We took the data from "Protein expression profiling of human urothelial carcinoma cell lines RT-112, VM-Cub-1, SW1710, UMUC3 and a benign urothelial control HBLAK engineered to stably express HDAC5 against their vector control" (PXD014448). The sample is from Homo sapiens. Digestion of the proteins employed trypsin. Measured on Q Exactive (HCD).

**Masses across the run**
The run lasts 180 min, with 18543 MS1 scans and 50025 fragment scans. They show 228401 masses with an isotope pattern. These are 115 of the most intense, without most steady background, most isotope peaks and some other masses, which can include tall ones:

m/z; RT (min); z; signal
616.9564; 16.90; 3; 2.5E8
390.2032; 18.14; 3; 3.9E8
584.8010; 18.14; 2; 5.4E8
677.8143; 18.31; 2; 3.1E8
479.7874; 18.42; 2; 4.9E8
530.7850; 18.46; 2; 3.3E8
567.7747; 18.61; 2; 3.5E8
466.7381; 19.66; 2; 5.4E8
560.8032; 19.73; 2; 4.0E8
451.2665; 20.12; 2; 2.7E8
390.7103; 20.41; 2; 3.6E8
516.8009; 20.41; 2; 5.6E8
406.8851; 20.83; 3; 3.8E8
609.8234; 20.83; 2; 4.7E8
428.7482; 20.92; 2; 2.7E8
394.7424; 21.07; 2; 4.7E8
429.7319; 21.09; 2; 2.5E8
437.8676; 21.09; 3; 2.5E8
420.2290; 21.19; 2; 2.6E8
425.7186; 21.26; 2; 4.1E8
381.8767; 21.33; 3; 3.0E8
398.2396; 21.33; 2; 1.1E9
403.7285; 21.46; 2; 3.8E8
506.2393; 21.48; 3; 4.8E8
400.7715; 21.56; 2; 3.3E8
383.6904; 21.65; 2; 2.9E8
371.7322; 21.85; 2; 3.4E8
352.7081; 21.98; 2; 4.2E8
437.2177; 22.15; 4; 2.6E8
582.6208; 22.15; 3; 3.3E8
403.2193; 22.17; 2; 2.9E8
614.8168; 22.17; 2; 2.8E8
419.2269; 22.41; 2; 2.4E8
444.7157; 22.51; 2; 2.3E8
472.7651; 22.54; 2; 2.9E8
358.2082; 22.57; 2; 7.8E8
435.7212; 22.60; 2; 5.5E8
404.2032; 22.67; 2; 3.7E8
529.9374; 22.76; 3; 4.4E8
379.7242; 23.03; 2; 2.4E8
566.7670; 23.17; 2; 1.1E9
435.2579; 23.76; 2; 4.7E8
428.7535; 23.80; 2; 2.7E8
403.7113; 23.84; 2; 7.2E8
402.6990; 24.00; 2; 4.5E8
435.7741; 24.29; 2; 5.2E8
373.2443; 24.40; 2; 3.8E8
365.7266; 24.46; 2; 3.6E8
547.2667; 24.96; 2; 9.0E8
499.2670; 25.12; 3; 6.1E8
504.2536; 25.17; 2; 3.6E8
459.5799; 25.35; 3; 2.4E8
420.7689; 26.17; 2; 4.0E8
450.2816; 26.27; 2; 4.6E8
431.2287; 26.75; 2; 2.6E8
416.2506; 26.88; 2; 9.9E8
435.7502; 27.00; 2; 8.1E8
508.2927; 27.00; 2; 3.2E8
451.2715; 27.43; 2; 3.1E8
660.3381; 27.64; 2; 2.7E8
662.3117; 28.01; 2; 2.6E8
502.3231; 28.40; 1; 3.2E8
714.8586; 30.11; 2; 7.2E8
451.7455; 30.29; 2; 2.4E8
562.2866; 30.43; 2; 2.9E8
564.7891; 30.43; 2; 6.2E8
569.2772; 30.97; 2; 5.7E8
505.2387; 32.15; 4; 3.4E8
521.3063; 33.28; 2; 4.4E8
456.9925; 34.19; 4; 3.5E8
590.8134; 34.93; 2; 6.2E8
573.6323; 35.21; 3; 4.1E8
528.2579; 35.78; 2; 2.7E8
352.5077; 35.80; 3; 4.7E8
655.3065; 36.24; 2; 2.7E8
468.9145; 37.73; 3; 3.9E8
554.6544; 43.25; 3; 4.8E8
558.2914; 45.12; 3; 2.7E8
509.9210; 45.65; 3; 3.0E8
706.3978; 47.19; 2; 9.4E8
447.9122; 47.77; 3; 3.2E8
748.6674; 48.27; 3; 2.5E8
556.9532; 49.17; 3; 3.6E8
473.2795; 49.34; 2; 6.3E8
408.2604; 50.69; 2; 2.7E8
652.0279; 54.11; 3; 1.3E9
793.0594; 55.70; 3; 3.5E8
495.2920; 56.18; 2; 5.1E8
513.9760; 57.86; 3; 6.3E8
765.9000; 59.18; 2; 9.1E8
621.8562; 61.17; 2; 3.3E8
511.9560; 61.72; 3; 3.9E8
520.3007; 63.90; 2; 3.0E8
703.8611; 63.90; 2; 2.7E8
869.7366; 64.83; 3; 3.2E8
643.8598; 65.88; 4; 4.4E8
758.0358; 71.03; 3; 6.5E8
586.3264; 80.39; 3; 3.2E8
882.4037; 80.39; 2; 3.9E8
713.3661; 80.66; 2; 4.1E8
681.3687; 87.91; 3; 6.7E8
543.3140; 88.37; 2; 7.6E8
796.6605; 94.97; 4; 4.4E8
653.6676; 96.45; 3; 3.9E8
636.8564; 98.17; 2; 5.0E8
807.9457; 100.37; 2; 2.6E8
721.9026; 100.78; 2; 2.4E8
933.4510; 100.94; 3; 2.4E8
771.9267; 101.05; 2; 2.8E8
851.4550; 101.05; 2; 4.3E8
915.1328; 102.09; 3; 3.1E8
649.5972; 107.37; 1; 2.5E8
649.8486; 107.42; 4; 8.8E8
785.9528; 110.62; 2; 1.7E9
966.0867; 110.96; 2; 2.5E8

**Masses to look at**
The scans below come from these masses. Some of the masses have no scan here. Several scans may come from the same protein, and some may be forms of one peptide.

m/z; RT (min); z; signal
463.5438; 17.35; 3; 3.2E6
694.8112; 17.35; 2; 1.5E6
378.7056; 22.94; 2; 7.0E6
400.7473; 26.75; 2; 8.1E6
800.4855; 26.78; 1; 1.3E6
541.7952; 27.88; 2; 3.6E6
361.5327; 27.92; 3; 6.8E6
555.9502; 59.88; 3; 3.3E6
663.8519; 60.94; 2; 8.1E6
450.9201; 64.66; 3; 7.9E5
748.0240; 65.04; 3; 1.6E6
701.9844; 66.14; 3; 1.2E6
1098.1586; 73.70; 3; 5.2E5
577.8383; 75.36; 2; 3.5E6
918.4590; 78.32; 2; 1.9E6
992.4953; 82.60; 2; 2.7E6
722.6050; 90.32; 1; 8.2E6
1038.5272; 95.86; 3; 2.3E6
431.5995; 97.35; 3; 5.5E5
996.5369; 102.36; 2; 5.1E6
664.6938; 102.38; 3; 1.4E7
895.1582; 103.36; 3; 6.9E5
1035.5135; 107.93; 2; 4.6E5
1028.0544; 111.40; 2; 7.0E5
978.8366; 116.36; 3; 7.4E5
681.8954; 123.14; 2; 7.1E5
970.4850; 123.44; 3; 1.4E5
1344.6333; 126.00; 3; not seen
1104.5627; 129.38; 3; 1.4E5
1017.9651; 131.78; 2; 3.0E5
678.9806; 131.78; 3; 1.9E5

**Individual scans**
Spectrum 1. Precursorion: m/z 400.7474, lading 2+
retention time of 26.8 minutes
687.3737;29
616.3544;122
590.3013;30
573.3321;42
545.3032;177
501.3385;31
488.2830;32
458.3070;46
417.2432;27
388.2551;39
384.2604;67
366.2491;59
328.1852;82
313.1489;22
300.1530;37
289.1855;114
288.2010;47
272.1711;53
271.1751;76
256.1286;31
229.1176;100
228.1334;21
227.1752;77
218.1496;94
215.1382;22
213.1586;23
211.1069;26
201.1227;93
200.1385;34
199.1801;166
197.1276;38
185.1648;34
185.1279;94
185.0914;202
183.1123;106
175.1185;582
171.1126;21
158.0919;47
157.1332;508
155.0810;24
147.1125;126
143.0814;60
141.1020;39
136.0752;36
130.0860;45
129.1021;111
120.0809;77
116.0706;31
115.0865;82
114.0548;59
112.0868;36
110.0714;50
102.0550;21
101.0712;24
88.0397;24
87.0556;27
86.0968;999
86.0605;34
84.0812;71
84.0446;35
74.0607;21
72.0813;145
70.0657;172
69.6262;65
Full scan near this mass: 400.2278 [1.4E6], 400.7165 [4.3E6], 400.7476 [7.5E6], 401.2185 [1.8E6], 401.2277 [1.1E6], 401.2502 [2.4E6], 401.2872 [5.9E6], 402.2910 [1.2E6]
Identified fragments: y1 +K 147.1125, y2 +A 218.1496, y3 +A 289.1855, y4 +V 388.2551, y5 +L 501.3385, b2 +AL 185.1279, b3 +D 300.1530, y1-H2O 129.1021, y1-NH3 130.0860, y2-H2O 200.1385, y2-NH3 201.1227, y3-H2O 271.1751, a2 157.1332, internal AA-CO 115.0865, internal AA 143.0814, internal VA 171.1126, internal LV-CO 185.1648, internal LV 213.1586, internal LD 229.1176, internal DLV 328.1852, imm V 72.0813, imm K-NH3 84.0812, imm L/I 86.0968, imm D 88.0397
Candidate: ALDLVAAK 0.99
Source protein: 26S proteasome non-ATPase regulatory subunit 3 (PSMD3, O43242)

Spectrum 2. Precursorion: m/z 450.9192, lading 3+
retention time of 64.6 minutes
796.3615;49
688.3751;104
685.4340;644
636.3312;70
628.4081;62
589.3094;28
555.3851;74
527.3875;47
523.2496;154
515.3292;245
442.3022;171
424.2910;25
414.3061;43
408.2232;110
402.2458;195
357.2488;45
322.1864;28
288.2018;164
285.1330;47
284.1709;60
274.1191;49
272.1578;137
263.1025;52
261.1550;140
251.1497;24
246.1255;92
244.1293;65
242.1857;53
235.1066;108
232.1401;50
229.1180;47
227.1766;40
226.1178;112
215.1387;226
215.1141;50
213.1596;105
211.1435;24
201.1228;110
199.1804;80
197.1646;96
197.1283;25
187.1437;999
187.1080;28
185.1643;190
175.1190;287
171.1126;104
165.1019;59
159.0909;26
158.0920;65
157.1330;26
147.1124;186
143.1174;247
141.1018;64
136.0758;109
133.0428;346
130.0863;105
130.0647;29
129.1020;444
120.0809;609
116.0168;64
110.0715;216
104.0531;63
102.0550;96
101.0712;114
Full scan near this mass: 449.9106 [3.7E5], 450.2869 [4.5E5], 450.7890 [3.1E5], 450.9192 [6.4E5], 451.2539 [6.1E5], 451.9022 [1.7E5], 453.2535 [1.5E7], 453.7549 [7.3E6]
Identified fragments: y1 +K 147.1124, y2 +N 261.1550, y3 +F 408.2232, y4 +D 523.2496, y5 +I 636.3312, y6 +C(cam) 796.3615, b2 +KL 242.1857, b4 +SL 442.3022, b5 +L 555.3851, y1-H2O 129.1020, y1-NH3 130.0863, y2-NH3 244.1293, b4-H2O 424.2910, a4 414.3061, a5 527.3875, imm F 120.0809, imm C(cam) 133.0428
Candidate: KLSLLC(cam)IDFNK 0.99
Source protein: Thimet oligopeptidase (THOP1, P52888)

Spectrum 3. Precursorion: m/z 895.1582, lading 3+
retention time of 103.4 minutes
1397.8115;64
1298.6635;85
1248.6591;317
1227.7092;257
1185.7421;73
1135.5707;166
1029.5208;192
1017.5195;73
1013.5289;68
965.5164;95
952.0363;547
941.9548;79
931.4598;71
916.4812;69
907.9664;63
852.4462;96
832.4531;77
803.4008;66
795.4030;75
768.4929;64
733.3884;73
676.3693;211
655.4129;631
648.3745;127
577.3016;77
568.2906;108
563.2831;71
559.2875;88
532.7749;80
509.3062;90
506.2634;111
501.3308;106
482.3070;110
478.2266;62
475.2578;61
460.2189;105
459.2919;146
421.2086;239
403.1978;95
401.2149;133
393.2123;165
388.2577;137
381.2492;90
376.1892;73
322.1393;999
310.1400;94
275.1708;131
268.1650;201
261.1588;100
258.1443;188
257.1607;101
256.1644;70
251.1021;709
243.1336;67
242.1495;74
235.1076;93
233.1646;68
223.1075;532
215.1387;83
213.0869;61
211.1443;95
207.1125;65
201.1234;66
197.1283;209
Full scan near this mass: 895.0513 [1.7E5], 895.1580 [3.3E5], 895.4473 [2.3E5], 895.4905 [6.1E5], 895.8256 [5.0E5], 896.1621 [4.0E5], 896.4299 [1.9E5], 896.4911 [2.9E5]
Identified fragments: no assignments
Candidate: none found

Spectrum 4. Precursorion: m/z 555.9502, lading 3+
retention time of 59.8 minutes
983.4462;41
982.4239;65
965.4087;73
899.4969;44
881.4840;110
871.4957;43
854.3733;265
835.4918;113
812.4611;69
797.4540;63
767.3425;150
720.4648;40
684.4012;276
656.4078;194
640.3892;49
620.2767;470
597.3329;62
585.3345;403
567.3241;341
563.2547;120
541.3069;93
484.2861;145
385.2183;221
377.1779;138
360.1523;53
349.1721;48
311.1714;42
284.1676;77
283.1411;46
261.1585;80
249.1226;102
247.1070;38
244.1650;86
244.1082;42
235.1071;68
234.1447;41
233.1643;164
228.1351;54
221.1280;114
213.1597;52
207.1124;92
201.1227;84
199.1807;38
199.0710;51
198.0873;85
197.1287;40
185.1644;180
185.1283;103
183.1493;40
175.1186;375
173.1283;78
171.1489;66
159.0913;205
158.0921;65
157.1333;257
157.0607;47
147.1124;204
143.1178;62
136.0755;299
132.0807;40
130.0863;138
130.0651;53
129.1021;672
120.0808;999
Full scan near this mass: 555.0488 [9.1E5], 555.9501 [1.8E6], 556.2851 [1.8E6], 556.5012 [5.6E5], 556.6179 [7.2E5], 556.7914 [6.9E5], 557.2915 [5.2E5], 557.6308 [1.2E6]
Identified fragments: y1 +R 175.1186, y3 +SD 377.1779, y4 +W 563.2547, y5 +G 620.2767, y6 +F 767.3425, y7 +S 854.3733, b3 +RLD 385.2183, b4 +V 484.2861, b5 +T 585.3345, b6 +V 684.4012, b7 +Q 812.4611, b8 +S 899.4969, y1-NH3 158.0921, y3-NH3 360.1523, y8-NH3 965.4087, b5-H2O 567.3241, b5-H2O^2 284.1676, b8-H2O 881.4840, a6 656.4078, a8 871.4957, internal VT-CO 173.1283, internal VT 201.1227, internal SF-CO 207.1124, internal VQ 228.1351, internal SF 235.1071, internal GW 244.1082, imm F 120.0808, imm W 159.0913
Candidate: RLDVTVQSFGWSDR 0.99
Source protein: Protein FAM98B (FAM98B, Q52LJ0) (or a close relative)

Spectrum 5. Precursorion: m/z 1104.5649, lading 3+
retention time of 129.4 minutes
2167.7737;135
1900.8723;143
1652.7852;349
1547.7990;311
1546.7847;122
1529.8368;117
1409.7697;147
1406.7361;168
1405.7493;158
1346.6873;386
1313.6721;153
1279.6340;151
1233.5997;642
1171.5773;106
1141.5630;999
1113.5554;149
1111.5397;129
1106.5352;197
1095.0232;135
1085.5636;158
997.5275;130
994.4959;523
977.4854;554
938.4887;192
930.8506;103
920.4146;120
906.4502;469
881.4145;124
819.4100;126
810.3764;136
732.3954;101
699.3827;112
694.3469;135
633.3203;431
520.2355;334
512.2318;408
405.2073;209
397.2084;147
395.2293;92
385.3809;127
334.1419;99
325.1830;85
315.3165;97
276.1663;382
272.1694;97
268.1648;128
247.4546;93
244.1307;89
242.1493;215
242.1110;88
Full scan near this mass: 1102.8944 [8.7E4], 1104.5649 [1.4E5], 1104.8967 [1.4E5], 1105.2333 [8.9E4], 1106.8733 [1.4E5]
Identified fragments: y2 +TR 276.1663, y3 +E 405.2073, y4 +D 520.2355, y5 +L 633.3203, y6 +V 732.3954, y7 +S 819.4100, y8 +S 906.4502, y9 +A 977.4854, y11 +QQ 1233.5997, y12 +L 1346.6873, y14 +SL 1546.7847, b6 810.3764, b7 +A 881.4145, b8 +L 994.4959, b9 +F 1141.5630, b14 1652.7852, internal LQ 242.1493, internal PVA 268.1648, internal PVAE 397.2084, internal PVAED 512.2318
Candidate: FLRDYDALFPVAEDISLLQQASSVLDETR 0.99
Source protein: Activating signal cointegrator 1 complex subunit 2 (ASCC2, Q9H1I8)

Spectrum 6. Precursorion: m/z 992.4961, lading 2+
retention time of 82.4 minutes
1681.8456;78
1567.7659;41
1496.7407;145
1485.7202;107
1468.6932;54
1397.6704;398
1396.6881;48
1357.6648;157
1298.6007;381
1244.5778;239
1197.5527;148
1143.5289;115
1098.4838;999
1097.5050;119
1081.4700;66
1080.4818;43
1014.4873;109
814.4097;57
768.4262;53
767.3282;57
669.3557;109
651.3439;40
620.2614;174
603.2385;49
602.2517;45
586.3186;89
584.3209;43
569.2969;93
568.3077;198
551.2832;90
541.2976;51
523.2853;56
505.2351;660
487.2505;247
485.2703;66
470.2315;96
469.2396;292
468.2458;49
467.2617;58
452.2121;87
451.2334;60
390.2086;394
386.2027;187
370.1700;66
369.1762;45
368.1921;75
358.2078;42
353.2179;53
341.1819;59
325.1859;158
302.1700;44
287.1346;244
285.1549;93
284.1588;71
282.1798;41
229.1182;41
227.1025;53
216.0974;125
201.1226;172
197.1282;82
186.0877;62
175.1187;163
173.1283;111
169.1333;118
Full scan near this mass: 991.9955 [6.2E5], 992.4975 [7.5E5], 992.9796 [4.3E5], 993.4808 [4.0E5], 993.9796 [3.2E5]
Identified fragments: y1 +R 175.1187, b2 +TV 201.1226, b14 1143.5289, b16 +RP 1396.6881, b19 +STP 1681.8456, b3-H2O 282.1798, b18-NH3 1567.7659, a2 173.1283
Candidate: TVVGGGSAAGEGEARPSTPQR 0.65
Source protein: XK-related protein 4 (XKR4, Q5GH76), if the peptide is right
Likely also present: SSEPVQLTEAETEYFVR, charge 2, m/z 992.98; its peaks: y4 584.3209, y6 814.4097, y8 1014.4873, y10 1244.5778, y11 1357.6648, y12 1485.7202

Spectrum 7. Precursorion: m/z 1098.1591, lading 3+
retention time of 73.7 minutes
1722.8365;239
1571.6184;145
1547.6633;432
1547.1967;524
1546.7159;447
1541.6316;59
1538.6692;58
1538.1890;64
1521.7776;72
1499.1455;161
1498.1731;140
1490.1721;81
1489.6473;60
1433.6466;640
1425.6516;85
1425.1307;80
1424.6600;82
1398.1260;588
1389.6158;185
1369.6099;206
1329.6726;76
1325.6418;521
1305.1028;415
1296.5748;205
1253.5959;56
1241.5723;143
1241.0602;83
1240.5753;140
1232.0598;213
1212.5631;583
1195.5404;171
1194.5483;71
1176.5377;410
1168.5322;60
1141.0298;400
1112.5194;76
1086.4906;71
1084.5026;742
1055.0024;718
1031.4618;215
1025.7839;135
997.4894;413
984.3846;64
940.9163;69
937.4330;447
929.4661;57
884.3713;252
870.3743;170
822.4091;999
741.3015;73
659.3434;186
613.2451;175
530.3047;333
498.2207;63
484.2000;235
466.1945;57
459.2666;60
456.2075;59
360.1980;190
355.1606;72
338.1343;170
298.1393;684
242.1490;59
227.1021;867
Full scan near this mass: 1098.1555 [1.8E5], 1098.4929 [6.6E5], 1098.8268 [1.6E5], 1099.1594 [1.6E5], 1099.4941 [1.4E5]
Identified fragments: y3 +ANR 360.1980, y4 +V 459.2666, y5 +A 530.3047, y6 +E 659.3434, y7 +Y 822.4091, y8 +D 937.4330, y9 +F 1084.5026, y10 +Q 1212.5631, y11 +L 1325.6418, y13 +PV 1521.7776, y16 +SGG 1722.8365, y18^2 +RD 997.4894, y19^2 +D 1055.0024, y20^2 +D 1112.5194, y21^2 +G 1141.0298, y22^2 +A 1176.5377, y23^2 +Q 1240.5753, y24^2 +E 1305.1028, y25^2 +E 1369.6099, y26^2 +G 1398.1260, y27^2 +A 1433.6466, y28^2 +E 1498.1731, y29^2 +P 1546.7159, y29^3 1031.4618, b3 +AEP 298.1393, b5 +EA 498.2207, y10-H2O 1194.5483, y10-NH3 1195.5404, y23-NH3^2 1232.0598, y24-NH3^2 1296.5748, y26-NH3^2 1389.6158, y27-H2O^2 1424.6600, y27-NH3^2 1425.1307, y28-NH3^2 1489.6473, y29-NH3^2 1538.1890, internal EP 227.1021, internal LQ 242.1490, internal PEAG 355.1606, internal PEAGE 484.2000, internal PEAGEE 613.2451
Candidate: AEPEAGEEQAGDDRDSGGPVLQFDYEAVANR 0.99
Source protein: Ribosomal RNA processing protein 1 homolog A (RRP1, P56182)

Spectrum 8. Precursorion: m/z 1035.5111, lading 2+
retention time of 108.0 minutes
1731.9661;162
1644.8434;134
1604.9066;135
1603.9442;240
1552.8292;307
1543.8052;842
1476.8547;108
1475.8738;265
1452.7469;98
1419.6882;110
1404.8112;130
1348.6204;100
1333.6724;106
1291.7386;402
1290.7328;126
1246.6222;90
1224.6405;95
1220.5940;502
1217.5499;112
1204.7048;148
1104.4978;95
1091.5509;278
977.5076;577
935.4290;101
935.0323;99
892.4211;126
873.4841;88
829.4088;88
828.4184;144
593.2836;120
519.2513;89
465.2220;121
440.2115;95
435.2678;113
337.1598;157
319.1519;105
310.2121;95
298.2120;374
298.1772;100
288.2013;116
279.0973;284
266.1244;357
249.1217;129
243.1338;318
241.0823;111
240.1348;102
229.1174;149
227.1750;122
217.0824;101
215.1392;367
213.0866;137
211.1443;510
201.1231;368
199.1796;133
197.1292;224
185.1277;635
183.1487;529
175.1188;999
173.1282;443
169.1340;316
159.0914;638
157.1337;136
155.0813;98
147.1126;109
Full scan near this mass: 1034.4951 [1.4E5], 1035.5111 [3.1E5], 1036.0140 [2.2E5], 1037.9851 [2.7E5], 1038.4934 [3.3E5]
Identified fragments: y1 +R 175.1188, y2 +L 288.2013, y3 +F 435.2678, y9 977.5076, y10 +N 1091.5509, y11 +E 1220.5940, y12 +I 1333.6724, y14 +PL 1543.8052, y15 +T 1644.8434, b2 +YD 279.0973, b12 1348.6204
Candidate: YDFTPLIENPSATGEFLR 0.99
Source protein: NFX1-type zinc finger-containing protein 1 (ZNFX1, Q9P2E3)

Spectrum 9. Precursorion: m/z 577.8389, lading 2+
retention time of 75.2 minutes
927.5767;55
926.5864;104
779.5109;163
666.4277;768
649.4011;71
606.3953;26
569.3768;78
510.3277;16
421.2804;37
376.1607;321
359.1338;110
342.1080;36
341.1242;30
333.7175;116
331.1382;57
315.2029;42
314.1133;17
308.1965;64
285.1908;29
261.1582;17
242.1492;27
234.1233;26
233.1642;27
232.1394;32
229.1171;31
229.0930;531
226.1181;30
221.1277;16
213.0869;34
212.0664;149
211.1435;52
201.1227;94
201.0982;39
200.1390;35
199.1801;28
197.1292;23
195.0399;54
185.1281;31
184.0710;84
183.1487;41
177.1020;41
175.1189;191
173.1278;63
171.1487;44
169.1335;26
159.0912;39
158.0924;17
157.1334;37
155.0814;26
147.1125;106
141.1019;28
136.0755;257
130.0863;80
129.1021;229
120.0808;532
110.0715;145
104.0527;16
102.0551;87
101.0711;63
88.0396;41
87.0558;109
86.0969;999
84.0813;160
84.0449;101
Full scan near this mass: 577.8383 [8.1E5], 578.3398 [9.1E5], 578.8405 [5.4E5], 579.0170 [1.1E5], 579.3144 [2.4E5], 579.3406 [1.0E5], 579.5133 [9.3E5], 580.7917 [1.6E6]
Identified fragments: y1 +R 175.1189, y5 569.3768, y5^2 285.1908, y6 +P 666.4277, y6^2 333.7175, y7 +L 779.5109, y8 +F 926.5864, b2 +NN 229.0930, b3 +F 376.1607, y1-NH3 158.0924, y6-NH3 649.4011, b2-NH3 212.0664, b3-NH3 359.1338, a1 87.0558, a2 201.0982, internal IA-CO 157.1334, internal LP-CO 183.1487, internal IA 185.1281, internal LP 211.1435, internal FL-CO 233.1642, internal FL 261.1582, internal LPP 308.1965, internal LPPI 421.2804, imm L/I 86.0969, imm F 120.0808
Candidate: NNFLPPIIAR 0.99
Source protein: Discoidin, CUB and LCCL domain-containing protein 2 (DCBLD2, Q96PD2)

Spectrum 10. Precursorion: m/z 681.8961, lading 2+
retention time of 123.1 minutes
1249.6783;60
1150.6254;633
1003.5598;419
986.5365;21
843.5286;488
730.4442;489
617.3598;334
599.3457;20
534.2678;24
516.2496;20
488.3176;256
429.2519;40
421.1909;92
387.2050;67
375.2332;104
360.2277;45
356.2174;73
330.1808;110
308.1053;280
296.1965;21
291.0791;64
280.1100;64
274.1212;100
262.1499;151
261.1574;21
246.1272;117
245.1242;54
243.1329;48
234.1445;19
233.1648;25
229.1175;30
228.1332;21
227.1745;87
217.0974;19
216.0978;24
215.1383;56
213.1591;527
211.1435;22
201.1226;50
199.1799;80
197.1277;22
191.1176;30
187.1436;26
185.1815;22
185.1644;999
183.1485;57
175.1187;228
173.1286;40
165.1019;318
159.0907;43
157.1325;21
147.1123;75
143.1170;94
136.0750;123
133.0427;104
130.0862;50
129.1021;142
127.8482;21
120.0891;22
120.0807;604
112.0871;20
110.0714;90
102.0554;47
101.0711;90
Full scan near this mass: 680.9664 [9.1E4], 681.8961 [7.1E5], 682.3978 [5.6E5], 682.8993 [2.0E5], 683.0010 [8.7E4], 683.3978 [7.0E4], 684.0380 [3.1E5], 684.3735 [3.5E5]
Identified fragments: y1 +R 175.1187, y2 +S 262.1499, y3 +L 375.2332, y4 +L 488.3176, y5 +E 617.3598, y6 +L 730.4442, y7 +L 843.5286, y8 +C(cam) 1003.5598, y9 +F 1150.6254, b2 +LV 213.1591, b3 +F 360.2277, y2-NH3 245.1242, y5-H2O 599.3457, y8-NH3 986.5365, a2 185.1644, internal LS-CO 173.1286, internal LL-CO 199.1799, internal LS 201.1226, internal LE-CO 215.1383, internal LL 227.1745, internal LE 243.1329, internal C(cam)L-CO 246.1272, internal C(cam)L 274.1212, internal FC(cam)-CO 280.1100, internal FC(cam) 308.1053, internal LLE 356.2174, internal C(cam)LL 387.2050, internal FC(cam)L 421.1909, internal C(cam)LLE 516.2496, imm E 102.0554, imm R-NH3 112.0871, imm F 120.0807, imm C(cam) 133.0427
Candidate: LVFC(cam)LLELLSR 0.99
Source protein: Gem-associated protein 5 (GEMIN5, Q8TEQ6)

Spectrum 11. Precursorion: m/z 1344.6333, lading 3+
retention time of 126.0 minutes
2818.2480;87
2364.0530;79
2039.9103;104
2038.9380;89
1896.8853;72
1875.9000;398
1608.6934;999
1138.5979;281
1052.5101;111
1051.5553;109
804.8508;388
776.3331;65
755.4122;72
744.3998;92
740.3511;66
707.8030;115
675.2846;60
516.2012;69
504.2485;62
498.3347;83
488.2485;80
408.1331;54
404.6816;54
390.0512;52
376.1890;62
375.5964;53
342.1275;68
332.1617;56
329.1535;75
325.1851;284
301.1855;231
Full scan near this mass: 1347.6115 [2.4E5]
Identified fragments: y11^2 707.8030, y13 +PP 1608.6934, y13^2 804.8508, y16 +PAV 1875.9000, y17 +Y 2038.9380, y20 +PN(deam)I 2364.0530, b7 776.3331, b9 +YL 1052.5101, internal YPA 332.1617
Candidate: TPYEDGLYLFDIQLPN(deam)IYPAVPPHFC(cam)YLSQC(cam)SGR 0.40 or TPYEDGLYLFDIQ(deam)LPNIYPAVPPHFC(cam)YLSQC(cam)SGR 0.10 or TPYEDGLYLFDIQLPNIYPAVPPHFC(cam)YLSQC(cam)SGR selected as M+1 0.10
Source protein: (E3-independent) E2 ubiquitin-conjugating enzyme (UBE2O, Q9C0C9), if the peptide is right

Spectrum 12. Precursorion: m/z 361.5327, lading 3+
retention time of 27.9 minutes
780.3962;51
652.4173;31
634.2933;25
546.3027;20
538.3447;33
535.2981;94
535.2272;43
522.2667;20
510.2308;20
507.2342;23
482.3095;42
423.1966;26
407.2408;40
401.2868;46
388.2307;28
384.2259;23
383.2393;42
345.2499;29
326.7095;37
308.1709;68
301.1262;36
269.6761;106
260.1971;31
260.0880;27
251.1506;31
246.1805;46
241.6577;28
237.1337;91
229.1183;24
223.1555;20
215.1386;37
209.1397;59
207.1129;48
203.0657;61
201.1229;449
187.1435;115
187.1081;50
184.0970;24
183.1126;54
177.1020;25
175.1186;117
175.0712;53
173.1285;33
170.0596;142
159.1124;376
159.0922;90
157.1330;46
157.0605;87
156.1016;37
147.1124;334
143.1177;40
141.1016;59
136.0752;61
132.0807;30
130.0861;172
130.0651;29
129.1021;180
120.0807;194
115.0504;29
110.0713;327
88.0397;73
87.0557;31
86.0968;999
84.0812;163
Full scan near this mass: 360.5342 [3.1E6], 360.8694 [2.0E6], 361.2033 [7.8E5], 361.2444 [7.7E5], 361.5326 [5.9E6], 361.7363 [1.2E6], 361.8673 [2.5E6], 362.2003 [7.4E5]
Identified fragments: y1 +K 147.1124, y2 +V 246.1805, y3 +V 345.2499, y3^2 173.1285, y4 +H 482.3095, y4^2 241.6577, y6 +GI 652.4173, y6^2 326.7095, y7^2 +D 384.2259, b2 +DL 229.1183, y1-H2O 129.1021, y1-NH3 130.0861, a1 88.0397, a2 201.1229, internal SD-CO 175.0712, internal SD 203.0657, internal HV-CO 209.1397, internal IH-CO 223.1555, internal HV 237.1337, internal IH 251.1506, internal SDG 260.0880, internal GIH 308.1709, internal GIHV 407.2408, internal DGIH 423.1966, imm K-NH3 84.0812, imm L/I 86.0968, imm H 110.0713
Candidate: DLSDGIHVVK 0.99
Source protein: Cytoskeleton-associated protein 4 (CKAP4, Q07065)

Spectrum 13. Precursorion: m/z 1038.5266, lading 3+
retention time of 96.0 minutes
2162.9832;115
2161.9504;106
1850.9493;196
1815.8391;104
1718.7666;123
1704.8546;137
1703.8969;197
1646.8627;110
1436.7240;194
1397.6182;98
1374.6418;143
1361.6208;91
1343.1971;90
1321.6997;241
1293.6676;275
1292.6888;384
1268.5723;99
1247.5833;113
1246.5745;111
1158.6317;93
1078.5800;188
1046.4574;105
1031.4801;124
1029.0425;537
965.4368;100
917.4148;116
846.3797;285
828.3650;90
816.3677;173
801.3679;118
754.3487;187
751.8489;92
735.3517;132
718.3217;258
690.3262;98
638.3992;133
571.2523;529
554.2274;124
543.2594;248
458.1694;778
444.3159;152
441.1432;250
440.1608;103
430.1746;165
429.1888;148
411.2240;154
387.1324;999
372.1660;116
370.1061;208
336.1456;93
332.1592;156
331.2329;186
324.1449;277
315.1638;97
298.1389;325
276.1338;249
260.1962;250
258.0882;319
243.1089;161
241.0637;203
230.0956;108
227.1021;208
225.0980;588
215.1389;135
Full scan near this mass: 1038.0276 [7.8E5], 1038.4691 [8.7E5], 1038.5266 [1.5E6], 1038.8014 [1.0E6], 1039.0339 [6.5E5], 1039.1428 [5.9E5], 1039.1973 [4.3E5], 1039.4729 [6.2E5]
Identified fragments: y19^2 1029.0425, y20^2 +V 1078.5800, y24^2 1292.6888, y25^2 +T 1343.1971, b2 +NQ 243.1089, b2-H2O 225.0980
Candidate: NQGETPTTEVPAPFFLPASLSANNTPTRR 0.60
Source protein: Cell division cycle protein 23 homolog (CDC23, Q9UJX2), if the peptide is right

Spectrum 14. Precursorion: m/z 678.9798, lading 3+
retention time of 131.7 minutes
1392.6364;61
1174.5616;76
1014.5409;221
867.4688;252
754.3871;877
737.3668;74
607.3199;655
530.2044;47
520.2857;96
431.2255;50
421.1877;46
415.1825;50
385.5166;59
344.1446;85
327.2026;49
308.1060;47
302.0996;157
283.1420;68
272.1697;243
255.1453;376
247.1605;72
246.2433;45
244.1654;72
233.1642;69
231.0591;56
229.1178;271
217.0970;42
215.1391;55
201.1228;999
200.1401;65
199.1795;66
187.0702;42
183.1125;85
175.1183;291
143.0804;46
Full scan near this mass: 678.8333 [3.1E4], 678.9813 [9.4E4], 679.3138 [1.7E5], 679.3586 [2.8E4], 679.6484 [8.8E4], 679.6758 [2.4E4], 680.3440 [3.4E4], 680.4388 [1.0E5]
Identified fragments: y1 +R 175.1183, y2 +P 272.1697, y4 +TF 520.2857, y5 +S 607.3199, y6 +F 754.3871, y7 +L 867.4688, y8 +F 1014.5409, y9 +C(cam) 1174.5616, y11 +SM 1392.6364, b2 +DL 229.1178, b3 +D 344.1446, b5 +DA 530.2044, y2-NH3 255.1453, y6-NH3 737.3668, a2 201.1228, internal DA 187.0702, internal DD 231.0591, internal DDA 302.0996, internal C(cam)F 308.1060, internal LDDA 415.1825, internal C(cam)FL 421.1877
Candidate: DLDDALSMC(cam)FLFSTFPR 0.99
Source protein: Pescadillo homolog (PES1, O00541)

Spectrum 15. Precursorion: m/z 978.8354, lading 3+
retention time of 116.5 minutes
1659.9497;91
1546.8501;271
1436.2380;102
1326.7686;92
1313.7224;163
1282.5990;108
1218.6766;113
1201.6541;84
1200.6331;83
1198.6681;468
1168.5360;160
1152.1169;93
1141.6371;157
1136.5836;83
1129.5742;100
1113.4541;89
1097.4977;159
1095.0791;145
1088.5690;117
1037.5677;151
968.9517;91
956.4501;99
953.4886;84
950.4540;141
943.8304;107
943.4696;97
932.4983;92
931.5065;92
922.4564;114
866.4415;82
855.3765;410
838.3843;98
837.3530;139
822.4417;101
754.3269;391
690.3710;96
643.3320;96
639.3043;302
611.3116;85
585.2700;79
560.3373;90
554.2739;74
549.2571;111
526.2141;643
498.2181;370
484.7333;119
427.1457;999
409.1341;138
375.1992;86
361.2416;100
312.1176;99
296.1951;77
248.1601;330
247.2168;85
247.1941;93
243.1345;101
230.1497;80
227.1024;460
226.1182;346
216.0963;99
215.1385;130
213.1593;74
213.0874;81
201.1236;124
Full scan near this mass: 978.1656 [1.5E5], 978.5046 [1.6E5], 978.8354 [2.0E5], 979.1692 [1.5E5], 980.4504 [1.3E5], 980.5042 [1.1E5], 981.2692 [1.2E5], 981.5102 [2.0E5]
Identified fragments: y2 +TK 248.1601, y3 +L 361.2416, y5 +QA 560.3373, y8 +LEE 931.5065, y10 +PL 1141.6371, y11 +G 1198.6681, y12 +K 1326.7686, y14 +GY 1546.8501, y15 +L 1659.9497, y19^2 1037.5677, y20^2 +D 1095.0791, y2-H2O 230.1497
Candidate: TMEGDVLDTLEALGYKGPLLEEQALTK 0.90
Source protein: Protein FAM98B (FAM98B, Q52LJ0)

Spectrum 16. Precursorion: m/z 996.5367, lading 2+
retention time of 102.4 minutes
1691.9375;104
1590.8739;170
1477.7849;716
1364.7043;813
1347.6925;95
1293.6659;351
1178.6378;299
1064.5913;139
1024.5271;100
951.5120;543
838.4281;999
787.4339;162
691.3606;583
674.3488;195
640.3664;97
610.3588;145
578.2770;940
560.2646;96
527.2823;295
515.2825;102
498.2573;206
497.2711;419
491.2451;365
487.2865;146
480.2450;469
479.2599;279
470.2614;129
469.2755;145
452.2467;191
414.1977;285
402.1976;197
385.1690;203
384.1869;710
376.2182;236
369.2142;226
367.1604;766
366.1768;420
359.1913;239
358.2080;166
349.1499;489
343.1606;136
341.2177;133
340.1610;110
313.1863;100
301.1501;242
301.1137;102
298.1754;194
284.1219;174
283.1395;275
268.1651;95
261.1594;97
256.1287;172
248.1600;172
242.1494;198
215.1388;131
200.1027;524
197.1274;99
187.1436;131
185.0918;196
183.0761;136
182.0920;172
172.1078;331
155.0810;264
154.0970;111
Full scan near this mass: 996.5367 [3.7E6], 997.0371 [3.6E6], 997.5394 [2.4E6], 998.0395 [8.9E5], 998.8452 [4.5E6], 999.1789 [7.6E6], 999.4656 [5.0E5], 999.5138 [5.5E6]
Identified fragments: y2 +TK 248.1600, y3 +Q 376.2182, y4 +D 491.2451, y5 +S 578.2770, y6 +L 691.3606, y7 +F 838.4281, y8 +I 951.5120, y9 +I 1064.5913, y10 +N 1178.6378, y11 +D 1293.6659, y12 +A 1364.7043, y13 +I 1477.7849, y14 +I 1590.8739, b2 +QA 200.1027, b3 +T 301.1501, b4 +T 402.1976, b5 +I 515.2825, y3-H2O 358.2080, y3-NH3 359.1913, y5-H2O 560.2646, b2-H2O 182.0920, b2-NH3 183.0761, b3-H2O 283.1395, b3-NH3 284.1219, b4-H2O 384.1869, b4-NH3 385.1690, b5-H2O 497.2711, b5-NH3 498.2573, b6-H2O 610.3588, b10-NH3 1024.5271, a2 172.1078, a5 487.2865, internal TI-CO 187.1436, internal TI-H2O 197.1274, internal TI 215.1388, internal IF 261.1594, internal ADN 301.1137, internal NII 341.2177, internal DNI 343.1606, internal IADN 414.1977
Candidate: QATTIIADNIIFLSDQTK 0.99
Source protein: Single-stranded DNA-binding protein, mitochondrial (SSBP1, Q04837)

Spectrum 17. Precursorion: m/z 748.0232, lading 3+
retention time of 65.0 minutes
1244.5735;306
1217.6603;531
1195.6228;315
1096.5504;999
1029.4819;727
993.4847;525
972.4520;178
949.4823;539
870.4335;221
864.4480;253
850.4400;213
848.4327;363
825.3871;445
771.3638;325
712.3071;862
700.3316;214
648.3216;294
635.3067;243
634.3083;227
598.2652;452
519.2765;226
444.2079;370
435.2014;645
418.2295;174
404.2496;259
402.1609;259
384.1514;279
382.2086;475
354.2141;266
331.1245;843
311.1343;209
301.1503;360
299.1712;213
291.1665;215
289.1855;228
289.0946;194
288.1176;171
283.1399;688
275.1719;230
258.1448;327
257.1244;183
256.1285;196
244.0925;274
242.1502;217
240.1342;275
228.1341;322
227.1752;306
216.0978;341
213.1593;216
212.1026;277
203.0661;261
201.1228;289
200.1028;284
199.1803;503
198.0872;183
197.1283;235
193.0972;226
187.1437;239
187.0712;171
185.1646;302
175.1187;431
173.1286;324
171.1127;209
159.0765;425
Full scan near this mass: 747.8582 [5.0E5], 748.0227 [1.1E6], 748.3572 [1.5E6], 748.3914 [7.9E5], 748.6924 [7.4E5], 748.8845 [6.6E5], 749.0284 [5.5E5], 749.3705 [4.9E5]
Identified fragments: y2 +QK 275.1719, y3 +C(cam) 435.2014, y4 +Y 598.2652, y5 +N 712.3071, y6 +I 825.3871, y7 +F 972.4520, y8 +G 1029.4819, y10 +SQ 1244.5735, b2 +SD 203.0661, b3 +Q 331.1245, b4 +L 444.2079, b6 +QQ 700.3316, b7 +A 771.3638, b8 +V 870.4335, y2-NH3 258.1448, internal QAV 299.1712
Candidate: SDQLQQAVQSQGFINYC(cam)QK 0.99
Source protein: Protein transport protein Sec31A (SEC31A, O94979)

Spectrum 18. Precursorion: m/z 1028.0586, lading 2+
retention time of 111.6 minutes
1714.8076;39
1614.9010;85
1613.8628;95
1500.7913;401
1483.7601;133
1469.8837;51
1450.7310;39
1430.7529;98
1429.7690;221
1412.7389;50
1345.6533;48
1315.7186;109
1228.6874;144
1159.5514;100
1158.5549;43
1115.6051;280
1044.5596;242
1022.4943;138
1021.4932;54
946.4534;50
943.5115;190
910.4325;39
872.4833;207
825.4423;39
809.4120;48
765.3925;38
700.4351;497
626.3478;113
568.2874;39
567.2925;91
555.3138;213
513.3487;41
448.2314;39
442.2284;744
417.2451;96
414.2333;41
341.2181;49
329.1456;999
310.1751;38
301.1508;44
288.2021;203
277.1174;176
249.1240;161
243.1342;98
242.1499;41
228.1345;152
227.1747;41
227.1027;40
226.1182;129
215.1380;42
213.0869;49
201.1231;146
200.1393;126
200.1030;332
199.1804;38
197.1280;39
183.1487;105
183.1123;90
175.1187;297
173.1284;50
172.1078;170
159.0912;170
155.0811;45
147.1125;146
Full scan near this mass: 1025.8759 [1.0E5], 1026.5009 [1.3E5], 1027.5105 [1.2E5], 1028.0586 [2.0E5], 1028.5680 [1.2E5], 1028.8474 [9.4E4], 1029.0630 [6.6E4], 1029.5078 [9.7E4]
Identified fragments: no assignments
Candidate: unassigned

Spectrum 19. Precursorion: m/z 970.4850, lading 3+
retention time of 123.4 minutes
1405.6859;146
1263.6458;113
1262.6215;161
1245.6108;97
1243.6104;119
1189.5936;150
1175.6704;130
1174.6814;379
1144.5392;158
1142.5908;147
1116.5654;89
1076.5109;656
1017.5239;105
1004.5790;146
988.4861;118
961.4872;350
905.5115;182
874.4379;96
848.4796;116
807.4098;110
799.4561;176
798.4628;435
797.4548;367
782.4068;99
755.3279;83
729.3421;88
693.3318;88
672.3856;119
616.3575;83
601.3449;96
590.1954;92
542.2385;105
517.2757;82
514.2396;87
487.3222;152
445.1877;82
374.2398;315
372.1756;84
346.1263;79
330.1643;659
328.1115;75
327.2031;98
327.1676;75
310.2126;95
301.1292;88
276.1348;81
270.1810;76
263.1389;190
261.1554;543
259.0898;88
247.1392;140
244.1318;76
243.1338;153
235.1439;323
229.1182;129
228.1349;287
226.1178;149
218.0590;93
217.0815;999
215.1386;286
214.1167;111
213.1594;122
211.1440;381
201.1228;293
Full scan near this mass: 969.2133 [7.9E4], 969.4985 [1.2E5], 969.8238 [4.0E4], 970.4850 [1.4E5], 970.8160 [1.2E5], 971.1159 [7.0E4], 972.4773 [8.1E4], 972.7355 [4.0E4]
Identified fragments: y2 +NK 261.1554, y3 +I 374.2398, y4 +L 487.3222, y5 +E 616.3575, y7 +EE 874.4379, y8 +S 961.4872, y9 +D 1076.5109, y10 +I 1189.5936, y12 +SE 1405.6859, b2 +SE 217.0815, b3 +L 330.1643, b6 +VNW 729.3421, b10 1262.6215, y2-NH3 244.1318, b8-NH3 988.4861, b9-NH3 1116.5654, b10-NH3 1245.6108, internal ID-CO 201.1228, internal LV 213.1594, internal VN 214.1167, internal EL-CO 215.1386, internal IN 228.1349, internal ID 229.1182, internal EL 243.1338, internal EE 259.0898, internal NW 301.1292, internal LVN 327.2031, internal ESE-H2O 328.1115, internal ESE 346.1263, internal EIE 372.1756
Candidate: SELVNWYLKEIESEIDSEEELINK 0.99
Source protein: DNA replication licensing factor MCM6 (MCM6, Q14566)

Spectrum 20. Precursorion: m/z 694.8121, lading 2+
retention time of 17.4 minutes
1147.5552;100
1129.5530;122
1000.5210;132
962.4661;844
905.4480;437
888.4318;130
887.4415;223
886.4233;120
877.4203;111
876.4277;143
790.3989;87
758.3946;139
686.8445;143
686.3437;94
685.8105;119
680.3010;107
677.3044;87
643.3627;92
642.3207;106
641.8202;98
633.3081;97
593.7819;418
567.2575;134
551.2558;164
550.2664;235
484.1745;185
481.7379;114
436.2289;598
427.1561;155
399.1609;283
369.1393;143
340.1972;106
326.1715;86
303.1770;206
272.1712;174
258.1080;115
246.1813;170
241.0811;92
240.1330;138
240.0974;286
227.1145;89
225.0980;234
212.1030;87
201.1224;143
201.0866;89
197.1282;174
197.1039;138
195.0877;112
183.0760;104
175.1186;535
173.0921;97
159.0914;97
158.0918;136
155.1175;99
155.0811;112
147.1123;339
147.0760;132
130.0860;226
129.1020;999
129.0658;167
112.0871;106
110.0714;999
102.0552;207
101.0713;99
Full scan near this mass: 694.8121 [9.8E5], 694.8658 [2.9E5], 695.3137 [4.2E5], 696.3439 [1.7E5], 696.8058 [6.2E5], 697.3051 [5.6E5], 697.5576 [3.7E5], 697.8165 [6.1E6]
Identified fragments: y1 +R 175.1186, y4 +GGF 436.2289, y5 +D 551.2558, y6 +E 680.3010, y8 +PK 905.4480, y9 +G 962.4661, y9^2 481.7379, y10^2 +H 550.2664, y11^2 +S 593.7819, b4 427.1561, b5 +G 484.1745, y1-NH3 158.0918, y8-H2O 887.4415, a4 399.1609, p-H2O^2 685.8105, internal GP 155.0811, internal HG 195.0877, internal SH-CO 197.1039, internal SH 225.0980, imm E 102.0552, imm H 110.0714, imm R-NH3 112.0871
Candidate: SDSHGPKEDGGFR 0.99
Source protein: Cytoskeleton-associated protein 4 (CKAP4, Q07065)

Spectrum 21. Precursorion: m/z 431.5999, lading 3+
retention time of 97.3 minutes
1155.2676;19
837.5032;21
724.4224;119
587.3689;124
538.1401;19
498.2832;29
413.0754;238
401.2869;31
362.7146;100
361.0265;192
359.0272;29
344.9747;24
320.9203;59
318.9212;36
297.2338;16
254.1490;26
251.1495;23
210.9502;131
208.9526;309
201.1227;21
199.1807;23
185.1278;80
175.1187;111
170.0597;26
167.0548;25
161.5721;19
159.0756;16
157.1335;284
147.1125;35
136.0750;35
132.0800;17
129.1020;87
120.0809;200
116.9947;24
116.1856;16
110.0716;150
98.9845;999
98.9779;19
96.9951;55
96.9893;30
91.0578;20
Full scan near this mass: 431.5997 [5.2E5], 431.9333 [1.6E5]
Identified fragments: y1 +R 175.1187, y3 +LL 401.2869, y4 +W 587.3689, y5 +H 724.4224, y5^2 362.7146, y6 +L 837.5032, y8^2 +SA 498.2832, b2 +AL 185.1278, a2 157.1335, imm H 110.0716
Candidate: ALLSALHWLLR 0.99
Source protein: Mediator of RNA polymerase II transcription subunit 24 (MED24, O75448)

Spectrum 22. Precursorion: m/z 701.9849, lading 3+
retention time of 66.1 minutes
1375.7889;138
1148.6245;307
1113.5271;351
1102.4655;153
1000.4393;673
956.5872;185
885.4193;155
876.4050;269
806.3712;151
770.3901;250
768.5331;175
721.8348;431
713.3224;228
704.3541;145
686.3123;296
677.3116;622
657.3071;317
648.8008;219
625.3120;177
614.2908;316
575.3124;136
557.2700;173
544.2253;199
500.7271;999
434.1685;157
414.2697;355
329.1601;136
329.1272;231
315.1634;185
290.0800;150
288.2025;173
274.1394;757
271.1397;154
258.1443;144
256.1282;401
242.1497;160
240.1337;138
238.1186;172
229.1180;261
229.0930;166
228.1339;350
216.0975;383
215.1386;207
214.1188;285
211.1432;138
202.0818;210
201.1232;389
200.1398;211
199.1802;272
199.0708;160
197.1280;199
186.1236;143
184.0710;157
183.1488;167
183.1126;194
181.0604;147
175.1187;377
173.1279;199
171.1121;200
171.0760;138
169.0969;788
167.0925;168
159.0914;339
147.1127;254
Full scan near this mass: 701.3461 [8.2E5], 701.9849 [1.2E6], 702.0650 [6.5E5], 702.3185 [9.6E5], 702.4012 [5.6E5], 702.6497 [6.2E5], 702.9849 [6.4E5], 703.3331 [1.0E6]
Identified fragments: y3 +PAS 274.1394, y4 +C(cam) 434.1685, b4 544.2253, b5 +I 657.3071, b5^2 329.1601, b6 +I 770.3901, b7 +D 885.4193, b8 +D 1000.4393, b8^2 500.7271, b9 +I 1113.5271, b9^2 557.2700, b10^2 +N 614.2908, b12^2 +SG 686.3123, b13^2 +A 721.8348, y3-H2O 256.1282, b11-H2O^2 648.8008, b12-H2O^2 677.3116, b13-NH3^2 713.3224, a1 167.0925, internal PA 169.0969, internal AV 171.1121, internal NS-H2O 184.0710, internal IN-CO 200.1398, internal DI-CO 201.1232, internal NS 202.0818, internal SGA 216.0975, internal IN 228.1339, internal DI 229.1180, internal EC(cam) 290.0800, internal INS 315.1634, internal C(cam)PA 329.1272
Candidate: (cam)-HPHDIIDDINSGAVEC(cam)PAS 0.35 or HPH(cam)DIIDDINSGAVEC(cam)PAS 0.20 or H(cam)PHDIIDDINSGAVEC(cam)PAS 0.15
Source protein: Large ribosomal subunit protein uL11 (RPL12, P30050), if the peptide is right

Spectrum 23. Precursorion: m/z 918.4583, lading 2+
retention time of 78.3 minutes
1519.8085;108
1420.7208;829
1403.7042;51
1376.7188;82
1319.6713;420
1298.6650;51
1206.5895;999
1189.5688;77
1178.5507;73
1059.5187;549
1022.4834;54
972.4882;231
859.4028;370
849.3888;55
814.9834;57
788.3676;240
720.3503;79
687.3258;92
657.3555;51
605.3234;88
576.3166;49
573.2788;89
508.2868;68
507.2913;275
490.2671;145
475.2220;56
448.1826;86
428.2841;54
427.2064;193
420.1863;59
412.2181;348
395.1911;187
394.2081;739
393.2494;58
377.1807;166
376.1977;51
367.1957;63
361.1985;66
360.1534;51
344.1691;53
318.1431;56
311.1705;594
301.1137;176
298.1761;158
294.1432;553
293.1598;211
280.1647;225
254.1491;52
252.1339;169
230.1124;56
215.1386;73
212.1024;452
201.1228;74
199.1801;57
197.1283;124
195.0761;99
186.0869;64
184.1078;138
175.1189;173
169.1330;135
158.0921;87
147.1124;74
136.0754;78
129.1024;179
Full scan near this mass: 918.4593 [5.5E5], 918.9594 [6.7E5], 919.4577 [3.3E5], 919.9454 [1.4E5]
Identified fragments: y1 +R 175.1189, y2 +W 361.1985, b2 +NP 212.1024, b3 +V 311.1705, b4 +T 412.2181, y1-NH3 158.0921, y2-NH3 344.1691, b2-NH3 195.0761, b3-H2O 293.1598, b3-NH3 294.1432, b4-H2O 394.2081, b4-NH3 395.1911, b5-H2O 507.2913, a2 184.1078, internal PVT-H2O 280.1647, internal PVT 298.1761
Candidate: NPVTIFSLATNEM(cam)WR 0.20 or NPVTIFSLATNE(cam)MWR 0.20
Source protein: Single-stranded DNA-binding protein, mitochondrial (SSBP1, Q04837), if the peptide is right

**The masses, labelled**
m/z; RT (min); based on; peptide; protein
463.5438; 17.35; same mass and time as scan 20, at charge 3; SDSHGPKEDGGFR; CKAP4
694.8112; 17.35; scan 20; SDSHGPKEDGGFR; CKAP4
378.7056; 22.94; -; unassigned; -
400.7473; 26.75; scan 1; ALDLVAAK; PSMD3
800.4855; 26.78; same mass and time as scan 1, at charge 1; ALDLVAAK; PSMD3
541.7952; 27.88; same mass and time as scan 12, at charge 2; DLSDGIHVVK; CKAP4
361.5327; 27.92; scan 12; DLSDGIHVVK; CKAP4
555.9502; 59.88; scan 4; RLDVTVQSFGWSDR; FAM98B (or a close relative)
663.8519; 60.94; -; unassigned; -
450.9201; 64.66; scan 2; KLSLLC(cam)IDFNK; THOP1
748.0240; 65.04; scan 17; SDQLQQAVQSQGFINYC(cam)QK; SEC31A
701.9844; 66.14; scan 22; (cam)-HPHDIIDDINSGAVEC(cam)PAS (only a guess); RPL12, if the peptide is right
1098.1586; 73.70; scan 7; AEPEAGEEQAGDDRDSGGPVLQFDYEAVANR; RRP1
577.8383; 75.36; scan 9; NNFLPPIIAR; DCBLD2
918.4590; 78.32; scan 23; NPVTIFSLATNEM(cam)WR (only a guess); SSBP1, if the peptide is right
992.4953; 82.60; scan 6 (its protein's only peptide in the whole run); TVVGGGSAAGEGEARPSTPQR (uncertain); XKR4, if the peptide is right (rests on one peptide)
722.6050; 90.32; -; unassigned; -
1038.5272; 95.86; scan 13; NQGETPTTEVPAPFFLPASLSANNTPTRR (uncertain); CDC23, if the peptide is right
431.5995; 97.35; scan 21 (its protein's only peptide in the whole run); ALLSALHWLLR; MED24 (rests on one peptide)
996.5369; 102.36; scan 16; QATTIIADNIIFLSDQTK; SSBP1
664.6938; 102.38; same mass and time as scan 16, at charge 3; QATTIIADNIIFLSDQTK; SSBP1
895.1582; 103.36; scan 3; unassigned; -
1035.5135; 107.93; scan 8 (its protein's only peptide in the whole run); YDFTPLIENPSATGEFLR; ZNFX1 (rests on one peptide)
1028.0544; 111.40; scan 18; unassigned; -
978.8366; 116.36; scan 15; TMEGDVLDTLEALGYKGPLLEEQALTK; FAM98B
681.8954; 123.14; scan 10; LVFC(cam)LLELLSR; GEMIN5
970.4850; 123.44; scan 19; SELVNWYLKEIESEIDSEEELINK; MCM6
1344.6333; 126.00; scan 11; TPYEDGLYLFDIQLPN(deam)IYPAVPPHFC(cam)YLSQC(cam)SGR (only a guess); UBE2O, if the peptide is right
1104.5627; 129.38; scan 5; FLRDYDALFPVAEDISLLQQASSVLDETR; ASCC2
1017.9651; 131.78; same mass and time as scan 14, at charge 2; DLDDALSMC(cam)FLFSTFPR; PES1
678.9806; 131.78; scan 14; DLDDALSMC(cam)FLFSTFPR; PES1

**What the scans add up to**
- Scans 4 and 15: 2 peptides of Protein FAM98B (FAM98B, Q52LJ0). These scans cover residues 11-37 and 228-241 of its 433 residues. 1 of the peptides could also come from a close relative.
- Scans 12 and 20: 2 peptides of Cytoskeleton-associated protein 4 (CKAP4, Q07065). These scans cover residues 214-223 and 382-394 of its 602 residues.